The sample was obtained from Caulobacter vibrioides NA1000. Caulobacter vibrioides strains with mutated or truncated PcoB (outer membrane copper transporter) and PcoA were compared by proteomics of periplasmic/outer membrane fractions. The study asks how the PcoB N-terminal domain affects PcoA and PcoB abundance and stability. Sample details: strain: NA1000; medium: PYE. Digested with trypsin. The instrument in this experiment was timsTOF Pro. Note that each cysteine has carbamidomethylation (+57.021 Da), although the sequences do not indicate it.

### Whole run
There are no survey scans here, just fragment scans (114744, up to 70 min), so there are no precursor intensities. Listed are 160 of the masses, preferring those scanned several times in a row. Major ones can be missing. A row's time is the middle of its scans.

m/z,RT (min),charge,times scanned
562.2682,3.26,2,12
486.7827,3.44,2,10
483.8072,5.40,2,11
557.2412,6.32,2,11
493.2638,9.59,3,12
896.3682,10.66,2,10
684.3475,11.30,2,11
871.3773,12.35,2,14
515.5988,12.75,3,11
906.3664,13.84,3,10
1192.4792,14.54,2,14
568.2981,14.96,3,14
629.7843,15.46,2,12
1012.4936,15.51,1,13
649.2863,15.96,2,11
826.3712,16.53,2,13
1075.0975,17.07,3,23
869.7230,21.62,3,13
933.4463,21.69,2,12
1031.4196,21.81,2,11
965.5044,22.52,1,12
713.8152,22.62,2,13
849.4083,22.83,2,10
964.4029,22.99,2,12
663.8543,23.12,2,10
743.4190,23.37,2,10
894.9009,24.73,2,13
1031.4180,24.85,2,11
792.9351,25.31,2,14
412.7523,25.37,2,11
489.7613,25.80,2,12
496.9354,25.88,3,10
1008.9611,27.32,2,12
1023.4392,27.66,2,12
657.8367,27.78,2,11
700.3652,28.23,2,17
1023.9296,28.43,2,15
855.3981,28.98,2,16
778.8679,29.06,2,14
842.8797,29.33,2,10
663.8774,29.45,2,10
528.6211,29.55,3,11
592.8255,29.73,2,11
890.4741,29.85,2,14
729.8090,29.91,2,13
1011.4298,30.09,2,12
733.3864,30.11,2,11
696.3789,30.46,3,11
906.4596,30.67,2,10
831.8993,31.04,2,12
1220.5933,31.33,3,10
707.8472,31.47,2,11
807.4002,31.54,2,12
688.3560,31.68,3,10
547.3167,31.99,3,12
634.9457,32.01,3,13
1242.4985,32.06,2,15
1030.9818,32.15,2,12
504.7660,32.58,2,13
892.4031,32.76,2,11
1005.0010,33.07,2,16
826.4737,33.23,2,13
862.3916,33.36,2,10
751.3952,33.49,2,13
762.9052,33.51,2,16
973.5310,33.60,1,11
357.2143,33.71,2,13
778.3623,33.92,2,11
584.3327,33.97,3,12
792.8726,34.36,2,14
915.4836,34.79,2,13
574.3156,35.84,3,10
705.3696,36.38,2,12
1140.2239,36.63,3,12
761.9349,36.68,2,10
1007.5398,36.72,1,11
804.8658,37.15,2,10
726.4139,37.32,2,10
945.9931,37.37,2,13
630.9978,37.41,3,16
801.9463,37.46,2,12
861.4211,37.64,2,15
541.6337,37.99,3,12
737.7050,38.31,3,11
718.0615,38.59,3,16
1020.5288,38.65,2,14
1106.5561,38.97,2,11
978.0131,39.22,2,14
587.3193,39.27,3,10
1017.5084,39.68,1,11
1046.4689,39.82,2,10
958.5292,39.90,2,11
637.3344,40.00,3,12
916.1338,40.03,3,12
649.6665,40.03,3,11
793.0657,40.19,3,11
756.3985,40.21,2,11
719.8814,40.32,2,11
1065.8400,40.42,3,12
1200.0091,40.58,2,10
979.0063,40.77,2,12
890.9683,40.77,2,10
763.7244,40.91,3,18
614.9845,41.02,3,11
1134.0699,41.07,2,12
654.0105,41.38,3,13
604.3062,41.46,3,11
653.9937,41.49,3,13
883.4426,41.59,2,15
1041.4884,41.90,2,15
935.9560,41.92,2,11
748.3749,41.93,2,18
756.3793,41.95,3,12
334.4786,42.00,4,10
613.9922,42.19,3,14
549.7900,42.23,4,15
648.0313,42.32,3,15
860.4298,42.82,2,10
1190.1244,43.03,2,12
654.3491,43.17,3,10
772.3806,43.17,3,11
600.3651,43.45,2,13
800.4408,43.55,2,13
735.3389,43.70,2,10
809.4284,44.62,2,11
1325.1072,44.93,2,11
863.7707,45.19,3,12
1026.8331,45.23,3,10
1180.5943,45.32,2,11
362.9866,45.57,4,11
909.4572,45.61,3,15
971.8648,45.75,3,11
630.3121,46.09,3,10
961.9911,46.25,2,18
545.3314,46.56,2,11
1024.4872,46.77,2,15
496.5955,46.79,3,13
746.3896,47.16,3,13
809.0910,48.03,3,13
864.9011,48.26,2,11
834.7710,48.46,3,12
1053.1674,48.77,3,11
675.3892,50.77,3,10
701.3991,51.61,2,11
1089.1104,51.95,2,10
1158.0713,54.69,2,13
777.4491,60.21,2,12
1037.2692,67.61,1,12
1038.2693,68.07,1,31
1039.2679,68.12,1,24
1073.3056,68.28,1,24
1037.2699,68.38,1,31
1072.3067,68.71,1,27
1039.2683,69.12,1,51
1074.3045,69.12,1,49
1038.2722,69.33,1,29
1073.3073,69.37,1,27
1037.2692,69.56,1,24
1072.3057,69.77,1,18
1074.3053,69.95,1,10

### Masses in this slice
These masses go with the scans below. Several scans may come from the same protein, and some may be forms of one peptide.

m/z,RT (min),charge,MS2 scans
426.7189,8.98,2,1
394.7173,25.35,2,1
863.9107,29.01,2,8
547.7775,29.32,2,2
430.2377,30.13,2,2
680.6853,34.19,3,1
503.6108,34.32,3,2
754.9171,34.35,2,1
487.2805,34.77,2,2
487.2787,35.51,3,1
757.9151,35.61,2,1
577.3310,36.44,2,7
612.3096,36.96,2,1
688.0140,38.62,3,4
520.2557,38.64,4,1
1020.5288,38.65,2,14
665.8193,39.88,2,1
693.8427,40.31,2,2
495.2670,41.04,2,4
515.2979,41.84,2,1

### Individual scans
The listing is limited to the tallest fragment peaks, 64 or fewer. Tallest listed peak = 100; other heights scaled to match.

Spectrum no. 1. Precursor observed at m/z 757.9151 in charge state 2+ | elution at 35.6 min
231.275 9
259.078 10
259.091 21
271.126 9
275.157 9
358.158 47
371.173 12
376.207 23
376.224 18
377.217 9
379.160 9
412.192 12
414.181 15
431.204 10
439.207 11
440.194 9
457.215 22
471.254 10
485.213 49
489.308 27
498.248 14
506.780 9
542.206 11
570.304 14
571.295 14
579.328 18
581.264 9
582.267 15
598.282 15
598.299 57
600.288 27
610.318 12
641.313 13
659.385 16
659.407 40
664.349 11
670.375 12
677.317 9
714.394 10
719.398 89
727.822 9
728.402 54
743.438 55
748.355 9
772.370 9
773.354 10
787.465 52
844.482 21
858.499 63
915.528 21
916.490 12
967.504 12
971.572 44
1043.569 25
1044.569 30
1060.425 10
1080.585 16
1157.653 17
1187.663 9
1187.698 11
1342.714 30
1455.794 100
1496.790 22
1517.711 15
Proposed peptide: EEVLEATPSVTLAR
Confidence: 90%
Not ruled out: none close
Protein: Magnesium transporter MgtE (CCNA_02256, A0A0H3CA80)
What each peak is: {"259.091": "b2", "358.158": "b3", "471.254": "b4", "579.328": "y11²⁺", "582.267": "b5-H2O", "600.288": "b5", "743.438": "y7", "772.370": "b7", "844.482": "y8", "915.528": "y9", "1044.569": "y10", "1157.653": "y11"}

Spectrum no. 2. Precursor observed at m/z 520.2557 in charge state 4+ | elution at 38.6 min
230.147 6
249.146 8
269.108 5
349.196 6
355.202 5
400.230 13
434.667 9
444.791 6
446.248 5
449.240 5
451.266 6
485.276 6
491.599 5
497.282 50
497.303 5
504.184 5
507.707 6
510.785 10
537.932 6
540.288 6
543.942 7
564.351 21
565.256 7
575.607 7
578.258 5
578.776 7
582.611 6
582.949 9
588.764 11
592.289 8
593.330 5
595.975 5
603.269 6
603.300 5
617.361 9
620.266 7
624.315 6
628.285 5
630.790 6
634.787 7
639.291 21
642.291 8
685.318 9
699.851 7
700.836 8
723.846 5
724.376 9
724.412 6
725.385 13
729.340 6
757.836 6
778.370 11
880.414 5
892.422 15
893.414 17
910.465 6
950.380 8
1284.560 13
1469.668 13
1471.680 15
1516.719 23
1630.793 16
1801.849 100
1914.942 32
Proposed peptide: YLGDLAVNPSGTGLGQPGAPR plus a potassium ion in place of a proton (+37.956 Da), site not determined
Confidence: 40%
Not ruled out: none close
Protein: TonB-dependent receptor (CCNA_00210, A0A0H3C4Q2), if the peptide is right
What each peak is: {"249.146": "y5²⁺", "400.230": "y4", "497.282": "y5", "892.422": "y19-H2O²⁺", "1801.849": "y19", "1914.942": "y20"}

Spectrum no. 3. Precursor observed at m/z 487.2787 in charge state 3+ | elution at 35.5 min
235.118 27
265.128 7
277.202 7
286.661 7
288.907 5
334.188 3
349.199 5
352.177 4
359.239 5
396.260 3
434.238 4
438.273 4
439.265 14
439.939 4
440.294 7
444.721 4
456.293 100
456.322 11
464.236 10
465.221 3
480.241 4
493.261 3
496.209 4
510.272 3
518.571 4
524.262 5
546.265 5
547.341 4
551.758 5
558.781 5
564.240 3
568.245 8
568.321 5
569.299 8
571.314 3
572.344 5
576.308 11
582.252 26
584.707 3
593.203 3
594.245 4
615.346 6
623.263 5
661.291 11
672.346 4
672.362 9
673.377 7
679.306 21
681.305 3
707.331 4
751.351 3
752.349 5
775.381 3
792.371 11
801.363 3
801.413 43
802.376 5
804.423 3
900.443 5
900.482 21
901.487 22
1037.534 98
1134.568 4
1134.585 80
Proposed peptide: LVIPHVETDPALR
Confidence: 99%
Not ruled out: none close
Protein: Acetyltransferase (CCNA_00937, A0A0H3C869)
What each peak is: {"235.118": "int PH", "334.188": "int PHV", "359.239": "y3", "439.265": "y4-NH3", "456.293": "y4", "510.272": "y9-H2O²⁺", "571.314": "y5", "615.346": "y11-H2O²⁺", "672.362": "y6", "679.306": "int PHVETD", "801.413": "y7", "900.482": "y8", "901.487": "y8+i", "1037.534": "y9", "1134.585": "y10"}

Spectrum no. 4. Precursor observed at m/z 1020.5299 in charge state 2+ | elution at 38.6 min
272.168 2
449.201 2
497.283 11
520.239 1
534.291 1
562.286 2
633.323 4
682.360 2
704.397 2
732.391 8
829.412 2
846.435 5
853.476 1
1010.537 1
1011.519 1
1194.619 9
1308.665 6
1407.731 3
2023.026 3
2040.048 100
Proposed peptide: YLGDLAVNPSGTGLGQPGAPR
Confidence: 90%
Not ruled out: none close
Protein: TonB-dependent receptor (CCNA_00210, A0A0H3C4Q2)
What each peak is: {"272.168": "y2", "449.201": "b4", "497.283": "y5", "534.291": "a5", "562.286": "b5", "633.323": "b6", "682.360": "y7", "704.397": "a7", "732.391": "b7", "829.412": "b8-NH3", "846.435": "b8", "1010.537": "y11", "1011.519": "precursor-H2O²⁺", "1194.619": "y13", "1308.665": "y14", "1407.731": "y15", "2040.048": "precursor"}

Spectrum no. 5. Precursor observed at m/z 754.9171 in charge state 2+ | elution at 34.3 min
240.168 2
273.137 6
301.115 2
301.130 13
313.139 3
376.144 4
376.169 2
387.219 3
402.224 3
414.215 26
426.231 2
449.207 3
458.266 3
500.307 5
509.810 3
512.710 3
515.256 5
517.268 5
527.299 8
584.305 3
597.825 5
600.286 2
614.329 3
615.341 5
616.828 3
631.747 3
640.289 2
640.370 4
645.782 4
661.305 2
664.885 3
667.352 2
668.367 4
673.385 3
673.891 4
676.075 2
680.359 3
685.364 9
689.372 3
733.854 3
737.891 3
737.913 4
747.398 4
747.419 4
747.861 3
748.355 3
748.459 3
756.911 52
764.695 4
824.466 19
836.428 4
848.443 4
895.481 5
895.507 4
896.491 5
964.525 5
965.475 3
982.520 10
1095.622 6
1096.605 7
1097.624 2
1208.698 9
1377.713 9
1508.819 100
Proposed peptide: YHLISAPVIEPGGR
Confidence: 99%
Not ruled out: none close
Protein: Magnesium transporter MgtE (CCNA_02256, A0A0H3CA80)
What each peak is: {"273.137": "a2", "301.130": "b2", "414.215": "b3", "515.256": "y5", "527.299": "b4", "614.329": "b5", "667.352": "b6-H2O", "673.385": "y13²⁺", "673.891": "y13²⁺+i", "685.364": "b6", "824.466": "y8", "895.507": "y9", "964.525": "y10-H2O", "982.520": "y10", "1095.622": "y11", "1208.698": "y12", "1508.819": "precursor"}

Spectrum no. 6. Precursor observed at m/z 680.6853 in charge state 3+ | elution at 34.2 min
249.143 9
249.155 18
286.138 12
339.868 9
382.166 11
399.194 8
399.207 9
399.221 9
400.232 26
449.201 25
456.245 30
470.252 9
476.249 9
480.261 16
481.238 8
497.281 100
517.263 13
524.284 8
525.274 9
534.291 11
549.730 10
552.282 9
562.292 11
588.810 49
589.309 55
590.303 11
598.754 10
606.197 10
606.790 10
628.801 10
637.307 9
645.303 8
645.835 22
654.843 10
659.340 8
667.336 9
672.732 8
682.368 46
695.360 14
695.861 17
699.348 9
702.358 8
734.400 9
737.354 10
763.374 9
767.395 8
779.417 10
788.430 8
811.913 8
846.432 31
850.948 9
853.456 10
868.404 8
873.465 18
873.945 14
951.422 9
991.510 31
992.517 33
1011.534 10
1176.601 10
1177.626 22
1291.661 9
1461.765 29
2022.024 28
The same neutral mass as scan 4, in a different charge state, but 4 min earlier. The peaks in common include scan 4's b4, b5, b8, y5 and y7.
Proposed peptide: YLGDLAVNPSGTGLGQPGAPR
Confidence: 90%
Not ruled out: none close
Protein: TonB-dependent receptor (CCNA_00210, A0A0H3C4Q2)
What each peak is: {"249.143": "y5²⁺", "249.155": "a2", "286.138": "int LGD", "400.232": "y4", "449.201": "b4", "480.261": "y5-NH3", "497.281": "y5", "534.291": "a5", "562.292": "b5", "588.810": "y13-H2O²⁺", "589.309": "y13-NH3²⁺", "645.835": "y14-H2O²⁺", "654.843": "y14²⁺", "682.368": "y7", "695.360": "y15-H2O²⁺", "695.861": "y15-NH3²⁺", "846.432": "b8", "873.465": "y19-H2O²⁺", "873.945": "y19-NH3²⁺", "992.517": "y11-H2O", "1176.601": "y13-H2O", "1291.661": "y14-NH3", "1461.765": "y16-NH3"}

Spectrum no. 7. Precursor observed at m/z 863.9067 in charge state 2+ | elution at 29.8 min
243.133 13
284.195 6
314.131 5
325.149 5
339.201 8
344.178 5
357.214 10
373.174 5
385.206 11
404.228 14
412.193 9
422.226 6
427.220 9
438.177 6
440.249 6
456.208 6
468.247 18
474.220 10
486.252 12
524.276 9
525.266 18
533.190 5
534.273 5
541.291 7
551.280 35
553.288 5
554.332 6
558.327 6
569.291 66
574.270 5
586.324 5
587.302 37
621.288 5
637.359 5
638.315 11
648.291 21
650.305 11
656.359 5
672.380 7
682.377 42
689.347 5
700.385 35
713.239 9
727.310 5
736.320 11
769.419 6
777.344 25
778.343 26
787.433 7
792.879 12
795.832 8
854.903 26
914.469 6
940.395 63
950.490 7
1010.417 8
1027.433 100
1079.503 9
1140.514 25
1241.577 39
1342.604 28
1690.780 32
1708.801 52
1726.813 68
Proposed peptide: AAIETTLSYEDETAGR
Confidence: 99%
Not ruled out: none close
Protein: Magnesium transporter MgtE (CCNA_02256, A0A0H3CA80)
What each peak is: {"243.133": "int IE", "344.178": "int IET", "357.214": "a4", "385.206": "b4", "404.228": "y4", "468.247": "b5-H2O", "486.252": "b5", "569.291": "b6-H2O", "587.302": "b6", "621.288": "y11²⁺", "648.291": "y6", "682.377": "b7-H2O", "700.385": "b7", "736.320": "y13²⁺", "769.419": "b8-H2O", "777.344": "y7", "787.433": "b8", "792.879": "y14²⁺", "854.903": "precursor-H2O²⁺", "940.395": "y8", "950.490": "b9", "1010.417": "y9-NH3", "1027.433": "y9", "1140.514": "y10", "1241.577": "y11", "1342.604": "y12", "1726.813": "precursor"}

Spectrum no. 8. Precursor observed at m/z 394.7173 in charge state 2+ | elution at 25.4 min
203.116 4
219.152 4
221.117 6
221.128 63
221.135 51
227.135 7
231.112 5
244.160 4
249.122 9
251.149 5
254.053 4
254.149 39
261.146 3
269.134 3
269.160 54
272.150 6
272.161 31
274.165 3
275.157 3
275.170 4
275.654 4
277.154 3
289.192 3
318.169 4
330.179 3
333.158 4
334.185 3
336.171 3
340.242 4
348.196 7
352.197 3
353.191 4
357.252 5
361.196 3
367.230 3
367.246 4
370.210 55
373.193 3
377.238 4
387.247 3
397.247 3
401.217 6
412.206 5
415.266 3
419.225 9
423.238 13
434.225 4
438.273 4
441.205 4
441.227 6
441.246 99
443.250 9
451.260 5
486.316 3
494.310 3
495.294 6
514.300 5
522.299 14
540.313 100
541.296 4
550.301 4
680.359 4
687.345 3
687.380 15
Proposed peptide: TFVATIH
Confidence: 98%
Not ruled out: none close
Protein: TonB-dependent receptor (CCNA_00210, A0A0H3C4Q2)
What each peak is: {"221.128": "y4²⁺", "231.112": "b2-H2O", "249.122": "b2", "251.149": "y2-H2O", "254.149": "int VAT-H2O", "269.160": "y2", "272.161": "int VAT", "330.179": "b3-H2O", "348.196": "b3", "352.197": "y3-H2O", "370.210": "y3", "401.217": "b4-H2O", "419.225": "b4", "423.238": "y4-H2O", "441.246": "y4", "522.299": "y5-H2O", "540.313": "y5", "687.380": "y6"}

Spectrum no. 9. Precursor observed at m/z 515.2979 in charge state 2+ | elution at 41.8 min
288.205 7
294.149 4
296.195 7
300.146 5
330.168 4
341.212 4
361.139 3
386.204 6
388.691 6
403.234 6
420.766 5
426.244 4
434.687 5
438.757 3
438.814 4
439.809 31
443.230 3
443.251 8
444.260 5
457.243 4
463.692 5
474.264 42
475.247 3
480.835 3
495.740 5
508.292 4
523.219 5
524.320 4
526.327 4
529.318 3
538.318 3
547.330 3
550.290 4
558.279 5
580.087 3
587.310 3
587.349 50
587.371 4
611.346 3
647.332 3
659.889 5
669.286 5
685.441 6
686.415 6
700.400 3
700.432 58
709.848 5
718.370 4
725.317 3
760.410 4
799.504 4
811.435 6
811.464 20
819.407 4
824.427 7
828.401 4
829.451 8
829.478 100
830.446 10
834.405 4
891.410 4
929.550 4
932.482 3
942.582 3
Proposed peptide: SIELLALDR
Confidence: 99%
Not ruled out: none close
Protein: LexA-related transcriptional repressor (CCNA_00080, A0A0H3C567)
What each peak is: {"330.168": "b3", "386.204": "y3-NH3", "403.234": "y3", "443.251": "b4", "457.243": "y4-NH3", "474.264": "y4", "538.318": "b5-H2O", "587.349": "y5", "700.432": "y6", "811.464": "y7-H2O", "829.478": "y7"}

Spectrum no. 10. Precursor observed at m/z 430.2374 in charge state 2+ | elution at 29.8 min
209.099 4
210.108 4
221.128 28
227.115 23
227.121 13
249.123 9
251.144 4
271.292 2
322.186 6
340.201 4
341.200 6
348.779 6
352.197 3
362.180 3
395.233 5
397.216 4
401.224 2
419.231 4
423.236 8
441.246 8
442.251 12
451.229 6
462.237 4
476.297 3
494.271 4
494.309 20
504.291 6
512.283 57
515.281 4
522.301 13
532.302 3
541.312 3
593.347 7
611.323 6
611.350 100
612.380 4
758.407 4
Compared with scan 8, this peptide measures about 71.04 Da heavier. Recurring here: scan 8's b2 and b4. Moved by the same mass: scan 8's y2 to 340.201 (y3 here), y3 to 441.246 (y4 here), y4 to 512.283 (y5 here), y5 to 611.350 (y6 here), y6 to 758.407 (y7 here).
Proposed peptide: TFVATIHA
Confidence: 99%
Not ruled out: none close
Protein: TonB-dependent receptor (CCNA_00210, A0A0H3C4Q2)
What each peak is: {"221.128": "y4²⁺", "227.115": "y2", "249.123": "b2", "322.186": "y3-H2O", "340.201": "y3", "352.197": "int TIH", "401.224": "b4-H2O", "419.231": "b4", "423.236": "y4-H2O", "441.246": "y4", "494.271": "y5-H2O", "512.283": "y5", "593.347": "y6-H2O", "611.350": "y6", "758.407": "y7"}

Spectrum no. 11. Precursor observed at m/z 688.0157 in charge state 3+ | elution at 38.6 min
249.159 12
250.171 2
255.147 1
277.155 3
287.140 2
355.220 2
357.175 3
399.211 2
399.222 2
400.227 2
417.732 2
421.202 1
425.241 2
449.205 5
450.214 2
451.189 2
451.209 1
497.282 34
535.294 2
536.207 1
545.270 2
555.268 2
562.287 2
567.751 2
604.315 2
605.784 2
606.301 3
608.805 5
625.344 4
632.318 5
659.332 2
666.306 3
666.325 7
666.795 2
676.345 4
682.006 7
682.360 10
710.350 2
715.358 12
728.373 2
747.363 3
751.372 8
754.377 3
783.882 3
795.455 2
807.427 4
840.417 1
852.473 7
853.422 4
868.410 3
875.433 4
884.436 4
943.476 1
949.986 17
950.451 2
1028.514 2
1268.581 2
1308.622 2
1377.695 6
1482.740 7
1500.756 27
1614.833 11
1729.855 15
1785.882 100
Proposed peptide: no peptide assigned

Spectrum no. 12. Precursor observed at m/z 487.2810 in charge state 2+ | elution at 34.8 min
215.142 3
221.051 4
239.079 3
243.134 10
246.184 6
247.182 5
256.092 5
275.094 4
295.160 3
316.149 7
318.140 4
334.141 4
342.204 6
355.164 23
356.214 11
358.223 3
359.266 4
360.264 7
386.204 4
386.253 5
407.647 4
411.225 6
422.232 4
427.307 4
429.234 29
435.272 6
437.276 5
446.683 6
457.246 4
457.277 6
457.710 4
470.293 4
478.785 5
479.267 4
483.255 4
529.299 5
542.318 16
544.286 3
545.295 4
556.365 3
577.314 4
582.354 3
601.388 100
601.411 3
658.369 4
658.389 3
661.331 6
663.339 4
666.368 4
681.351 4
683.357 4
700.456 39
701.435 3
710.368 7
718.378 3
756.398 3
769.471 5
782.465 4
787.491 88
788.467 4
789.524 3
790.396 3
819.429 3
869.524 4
Proposed peptide: DASVIEIVK
Confidence: 99%
Not ruled out: none close
Protein: Magnesium transporter MgtE (CCNA_02256, A0A0H3CA80)
What each peak is: {"243.134": "int IE", "246.184": "y2", "256.092": "b3-H2O", "342.204": "int VIE", "355.164": "b4-H2O", "359.266": "y3", "429.234": "int SVIE", "470.293": "y4-H2O", "601.388": "y5", "700.456": "y6", "710.368": "b7-H2O", "769.471": "y7-H2O", "787.491": "y7"}

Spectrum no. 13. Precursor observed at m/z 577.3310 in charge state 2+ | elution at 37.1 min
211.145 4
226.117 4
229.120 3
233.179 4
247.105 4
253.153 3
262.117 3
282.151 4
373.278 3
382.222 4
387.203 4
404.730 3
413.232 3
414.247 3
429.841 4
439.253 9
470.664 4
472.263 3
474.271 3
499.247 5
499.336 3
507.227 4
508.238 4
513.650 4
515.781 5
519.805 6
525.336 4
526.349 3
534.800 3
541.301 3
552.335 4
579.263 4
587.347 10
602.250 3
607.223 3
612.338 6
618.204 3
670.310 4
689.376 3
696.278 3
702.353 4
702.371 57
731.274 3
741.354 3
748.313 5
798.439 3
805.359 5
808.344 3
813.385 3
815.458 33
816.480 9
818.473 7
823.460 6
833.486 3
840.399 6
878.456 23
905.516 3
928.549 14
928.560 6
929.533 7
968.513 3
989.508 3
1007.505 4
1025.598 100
Proposed peptide: GAPLIDLAQAGK
Confidence: 99%
Not ruled out: none close
Protein: LexA-related transcriptional repressor (CCNA_00080, A0A0H3C567)
What each peak is: {"211.145": "int PL", "226.117": "b3", "439.253": "int PLID", "474.271": "y5", "552.335": "int PLIDL", "587.347": "y6", "702.371": "y7", "798.439": "y8-NH3", "815.458": "y8", "928.549": "y9", "1025.598": "y10"}

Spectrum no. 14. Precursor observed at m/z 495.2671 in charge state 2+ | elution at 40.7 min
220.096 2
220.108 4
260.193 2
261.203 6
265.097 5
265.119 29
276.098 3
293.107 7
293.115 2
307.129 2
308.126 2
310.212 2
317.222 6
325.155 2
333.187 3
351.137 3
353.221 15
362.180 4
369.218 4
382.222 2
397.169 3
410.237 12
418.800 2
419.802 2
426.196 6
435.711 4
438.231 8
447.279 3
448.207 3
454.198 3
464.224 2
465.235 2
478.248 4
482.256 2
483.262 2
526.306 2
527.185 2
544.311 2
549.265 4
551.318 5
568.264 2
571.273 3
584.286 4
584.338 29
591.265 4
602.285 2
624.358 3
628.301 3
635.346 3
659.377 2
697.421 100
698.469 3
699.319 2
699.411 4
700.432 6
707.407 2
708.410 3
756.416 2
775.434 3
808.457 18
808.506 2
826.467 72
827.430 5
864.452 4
Proposed peptide: YELD(-h2o)GLGLK
Confidence: 85%
Not ruled out: none close
Protein: TonB-dependent receptor (CCNA_00210, A0A0H3C4Q2)
What each peak is: {"260.193": "y2", "265.119": "a2", "293.115": "b2", "317.222": "y3", "397.169": "int ELD(-h2o)G", "584.338": "y6", "697.421": "y7", "808.457": "y8-H2O", "826.467": "y8"}

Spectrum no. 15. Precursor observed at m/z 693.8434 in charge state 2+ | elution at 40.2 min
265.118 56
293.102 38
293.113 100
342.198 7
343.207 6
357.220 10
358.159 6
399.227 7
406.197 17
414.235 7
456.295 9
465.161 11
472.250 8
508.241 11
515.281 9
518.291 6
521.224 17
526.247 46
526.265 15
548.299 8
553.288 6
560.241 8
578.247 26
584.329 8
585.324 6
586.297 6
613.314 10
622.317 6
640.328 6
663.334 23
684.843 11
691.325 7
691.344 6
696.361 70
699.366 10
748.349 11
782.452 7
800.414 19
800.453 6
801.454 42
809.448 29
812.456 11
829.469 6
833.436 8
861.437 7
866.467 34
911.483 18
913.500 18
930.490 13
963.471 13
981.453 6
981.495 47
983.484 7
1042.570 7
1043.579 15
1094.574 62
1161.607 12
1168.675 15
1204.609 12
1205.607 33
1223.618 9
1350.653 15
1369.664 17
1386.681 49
Compared with scan 14, this peptide measures about 397.15 Da heavier. Shared peaks include scan 14's b2. Moved by the same mass: scan 14's y6 to 981.495 (y9 here), y7 to 1094.574 (y10 here), y8 to 1223.618 (y11 here).
Proposed peptide: YELDGLGLKDTY
Confidence: 99%
Not ruled out: none close
Protein: TonB-dependent receptor (CCNA_00210, A0A0H3C4Q2)
What each peak is: {"265.118": "a2", "293.113": "b2", "358.159": "int ELD", "399.227": "int LDGL", "406.197": "b3", "414.235": "int GLKD", "508.241": "y4-H2O", "521.224": "b4", "526.247": "y4", "560.241": "b5-H2O", "578.247": "b5", "622.317": "y5-NH3", "663.334": "a6", "684.843": "precursor-H2O²⁺", "691.325": "b6", "696.361": "y6", "748.349": "b7", "809.448": "y7", "833.436": "a8", "861.437": "b8", "866.467": "y8", "963.471": "y9-H2O", "981.495": "y9", "1094.574": "y10", "1205.607": "b11", "1223.618": "y11", "1386.681": "precursor"}

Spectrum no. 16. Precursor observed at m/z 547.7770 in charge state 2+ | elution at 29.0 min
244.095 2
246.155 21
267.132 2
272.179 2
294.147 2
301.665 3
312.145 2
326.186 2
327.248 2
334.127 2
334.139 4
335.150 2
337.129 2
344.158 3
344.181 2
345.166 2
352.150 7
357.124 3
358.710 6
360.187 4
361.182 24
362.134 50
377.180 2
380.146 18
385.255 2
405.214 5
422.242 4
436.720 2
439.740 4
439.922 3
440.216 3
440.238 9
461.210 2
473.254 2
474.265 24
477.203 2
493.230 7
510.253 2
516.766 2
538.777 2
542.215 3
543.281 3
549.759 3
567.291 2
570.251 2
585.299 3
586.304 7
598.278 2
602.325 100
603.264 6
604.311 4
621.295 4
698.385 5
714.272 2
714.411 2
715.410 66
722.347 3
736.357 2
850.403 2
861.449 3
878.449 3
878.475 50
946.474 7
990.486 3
Proposed peptide: DTYLQIN(deam)AR
Confidence: 99%
Not ruled out: none close
Protein: TonB-dependent receptor (CCNA_00210, A0A0H3C4Q2)
What each peak is: {"246.155": "y2", "301.665": "y5²⁺", "344.158": "y3-NH3", "352.150": "a3", "361.182": "y3", "362.134": "b3-H2O", "380.146": "b3", "405.214": "int YLQ", "439.740": "y7²⁺", "474.265": "y4", "493.230": "b4", "538.777": "precursor-H2O²⁺", "585.299": "y5-NH3", "602.325": "y5", "621.295": "b5", "698.385": "y6-NH3", "715.410": "y6", "861.449": "y7-NH3", "878.475": "y7"}

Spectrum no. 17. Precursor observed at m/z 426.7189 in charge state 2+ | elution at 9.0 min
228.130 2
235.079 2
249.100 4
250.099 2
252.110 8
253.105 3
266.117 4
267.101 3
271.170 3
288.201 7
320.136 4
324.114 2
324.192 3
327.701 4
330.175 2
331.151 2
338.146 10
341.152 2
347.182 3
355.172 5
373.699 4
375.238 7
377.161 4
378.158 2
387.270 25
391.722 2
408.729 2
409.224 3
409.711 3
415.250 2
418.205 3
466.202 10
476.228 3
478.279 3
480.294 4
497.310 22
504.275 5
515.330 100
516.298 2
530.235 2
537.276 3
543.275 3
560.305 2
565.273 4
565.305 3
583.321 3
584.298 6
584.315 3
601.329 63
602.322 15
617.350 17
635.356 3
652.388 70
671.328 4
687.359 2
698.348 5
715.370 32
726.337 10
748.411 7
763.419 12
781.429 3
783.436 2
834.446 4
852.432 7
Proposed peptide: HNPELSR
Confidence: 75%
Not ruled out: none close
Protein: Acetyltransferase (CCNA_00937, A0A0H3C869), if the peptide is right
What each peak is: {"235.079": "b2-NH3", "252.110": "b2", "331.151": "b3-H2O", "375.238": "y3", "418.205": "precursor-NH3²⁺", "504.275": "y4", "583.321": "y5-H2O", "584.298": "y5-NH3", "601.329": "y5", "698.348": "y6-NH3", "715.370": "y6", "852.432": "precursor"}
Likely co-fragmented peptide: AEHQVLR, charge 2, m/z 426.74; its peaks: y2 288.201, b3 338.146, y3 387.270, b4 466.202, y4 515.330, b5 565.273, y5 652.388, y6 781.429

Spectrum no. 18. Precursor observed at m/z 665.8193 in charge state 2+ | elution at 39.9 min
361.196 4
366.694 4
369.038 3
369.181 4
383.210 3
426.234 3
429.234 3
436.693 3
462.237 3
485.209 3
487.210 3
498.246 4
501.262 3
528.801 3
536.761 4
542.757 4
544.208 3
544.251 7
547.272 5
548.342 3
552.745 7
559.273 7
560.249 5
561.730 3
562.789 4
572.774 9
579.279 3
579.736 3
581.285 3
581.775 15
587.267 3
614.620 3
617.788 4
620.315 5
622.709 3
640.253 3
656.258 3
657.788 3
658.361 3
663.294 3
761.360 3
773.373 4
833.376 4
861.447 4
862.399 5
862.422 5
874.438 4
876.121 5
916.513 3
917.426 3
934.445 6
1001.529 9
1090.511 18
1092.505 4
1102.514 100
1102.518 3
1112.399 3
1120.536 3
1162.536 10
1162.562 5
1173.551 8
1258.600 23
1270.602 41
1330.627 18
Proposed peptide: unidentified

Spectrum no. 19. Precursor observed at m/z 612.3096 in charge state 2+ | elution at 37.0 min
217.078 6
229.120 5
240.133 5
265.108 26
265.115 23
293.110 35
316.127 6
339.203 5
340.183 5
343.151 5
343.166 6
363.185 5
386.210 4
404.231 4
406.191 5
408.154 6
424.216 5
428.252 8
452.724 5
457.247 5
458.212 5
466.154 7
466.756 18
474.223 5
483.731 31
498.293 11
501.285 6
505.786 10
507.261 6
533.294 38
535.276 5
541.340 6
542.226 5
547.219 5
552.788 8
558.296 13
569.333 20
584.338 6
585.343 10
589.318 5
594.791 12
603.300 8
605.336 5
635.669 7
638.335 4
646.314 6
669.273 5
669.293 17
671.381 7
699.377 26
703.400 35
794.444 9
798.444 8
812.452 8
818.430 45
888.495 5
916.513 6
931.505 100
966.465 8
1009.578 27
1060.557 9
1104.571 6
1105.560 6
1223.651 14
Relative to scan 15, this peptide measures about 163.07 Da lighter. Shared peaks include that scan's b2 and b3. Shifted by that mass: scan 15's y4 to 363.185 (y3 here), y6 to 533.294 (y5 here), y8 to 703.400 (y7 here), y9 to 818.430 (y8 here), y10 to 931.505 (y9 here).
Proposed peptide: YELDGLGLKDT
Confidence: 99%
Not ruled out: none close
Protein: TonB-dependent receptor (CCNA_00210, A0A0H3C4Q2)
What each peak is: {"217.078": "y2-H2O", "229.120": "int LD", "265.115": "a2", "293.110": "b2", "363.185": "y3", "406.191": "b3", "457.247": "y9-H2O²⁺", "533.294": "y5", "552.788": "b10²⁺", "603.300": "precursor-H2O²⁺", "703.400": "y7", "818.430": "y8", "931.505": "y9", "1060.557": "y10", "1104.571": "b10"}

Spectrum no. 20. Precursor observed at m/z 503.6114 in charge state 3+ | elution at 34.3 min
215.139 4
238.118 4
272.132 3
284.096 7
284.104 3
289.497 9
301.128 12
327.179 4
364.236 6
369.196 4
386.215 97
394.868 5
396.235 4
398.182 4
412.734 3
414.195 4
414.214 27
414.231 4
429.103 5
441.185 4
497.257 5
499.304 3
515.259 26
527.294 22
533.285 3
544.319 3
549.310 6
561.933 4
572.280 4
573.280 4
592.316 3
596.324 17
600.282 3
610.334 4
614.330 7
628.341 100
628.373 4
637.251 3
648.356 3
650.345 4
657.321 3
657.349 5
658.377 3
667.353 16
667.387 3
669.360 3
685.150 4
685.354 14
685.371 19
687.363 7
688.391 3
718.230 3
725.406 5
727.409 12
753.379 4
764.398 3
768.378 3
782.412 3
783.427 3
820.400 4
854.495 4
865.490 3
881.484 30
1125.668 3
Same neutral mass as scan 5, in a different charge state and at about the same time. Shared peaks include that scan's b2, b3, b4, b5, b6 and y5.
Proposed peptide: YHLISAPVIEPGGR
Confidence: 99%
Not ruled out: none close
Protein: Magnesium transporter MgtE (CCNA_02256, A0A0H3CA80)
What each peak is: {"272.132": "y3-NH3", "301.128": "b2", "364.236": "int HLI", "386.215": "y4", "412.734": "y8²⁺", "414.214": "b3", "499.304": "a4", "515.259": "y5", "527.294": "b4", "596.324": "b5-H2O", "610.334": "y6-H2O", "614.330": "b5", "628.341": "y6", "667.353": "b6-H2O", "685.371": "b6", "727.409": "y7", "764.398": "b7-H2O", "782.412": "b7", "881.484": "b8"}

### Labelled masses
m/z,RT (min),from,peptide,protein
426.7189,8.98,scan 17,HNPELSR (uncertain),"Acetyltransferase (A0A0H3C869), if the peptide is right"
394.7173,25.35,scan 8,TFVATIH,TonB-dependent receptor (A0A0H3C4Q2)
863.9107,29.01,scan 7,AAIETTLSYEDETAGR,Magnesium transporter MgtE (A0A0H3CA80)
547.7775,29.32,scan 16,DTYLQIN(deam)AR,TonB-dependent receptor (A0A0H3C4Q2)
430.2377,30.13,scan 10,TFVATIHA,TonB-dependent receptor (A0A0H3C4Q2)
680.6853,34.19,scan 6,YLGDLAVNPSGTGLGQPGAPR,TonB-dependent receptor (A0A0H3C4Q2)
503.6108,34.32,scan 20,YHLISAPVIEPGGR,Magnesium transporter MgtE (A0A0H3CA80)
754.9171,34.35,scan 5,YHLISAPVIEPGGR,Magnesium transporter MgtE (A0A0H3CA80)
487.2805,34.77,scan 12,DASVIEIVK,Magnesium transporter MgtE (A0A0H3CA80)
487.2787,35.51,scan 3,LVIPHVETDPALR,Acetyltransferase (A0A0H3C869)
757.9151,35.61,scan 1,EEVLEATPSVTLAR,Magnesium transporter MgtE (A0A0H3CA80)
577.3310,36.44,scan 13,GAPLIDLAQAGK,LexA-related transcriptional repressor (A0A0H3C567)
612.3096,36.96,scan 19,YELDGLGLKDT,TonB-dependent receptor (A0A0H3C4Q2)
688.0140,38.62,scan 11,unknown,-
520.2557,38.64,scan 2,YLGDLAVNPSGTGLGQPGAPR with a potassium ion in place of a proton (+37.956 Da); the site is not settled (only a guess),"TonB-dependent receptor (A0A0H3C4Q2), if the peptide is right"
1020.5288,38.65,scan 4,YLGDLAVNPSGTGLGQPGAPR,TonB-dependent receptor (A0A0H3C4Q2)
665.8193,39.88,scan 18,unknown,-
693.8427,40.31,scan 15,YELDGLGLKDTY,TonB-dependent receptor (A0A0H3C4Q2)
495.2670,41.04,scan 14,YELD(-h2o)GLGLK,TonB-dependent receptor (A0A0H3C4Q2)
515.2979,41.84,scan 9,SIELLALDR,LexA-related transcriptional repressor (A0A0H3C567)

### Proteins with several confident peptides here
- Scans 1, 5, 7, 12 and 20: 4 peptides of Magnesium transporter MgtE (CCNA_02256, A0A0H3CA80). These scans cover residues 112-125, 160-175, 264-277 and 311-319 of its 489 residues.
- Scans 4, 6, 8, 10, 14, 15, 16 and 19: 7 peptides of TonB-dependent receptor (CCNA_00210, A0A0H3C4Q2). These scans cover residues 749-766 and 773-801 of its 803 residues. Scan 2 may belong here too.
- Scans 9 and 13: 2 peptides of LexA-related transcriptional repressor (CCNA_00080, A0A0H3C567). These scans cover residues 89-100 and 182-190 of its 213 residues.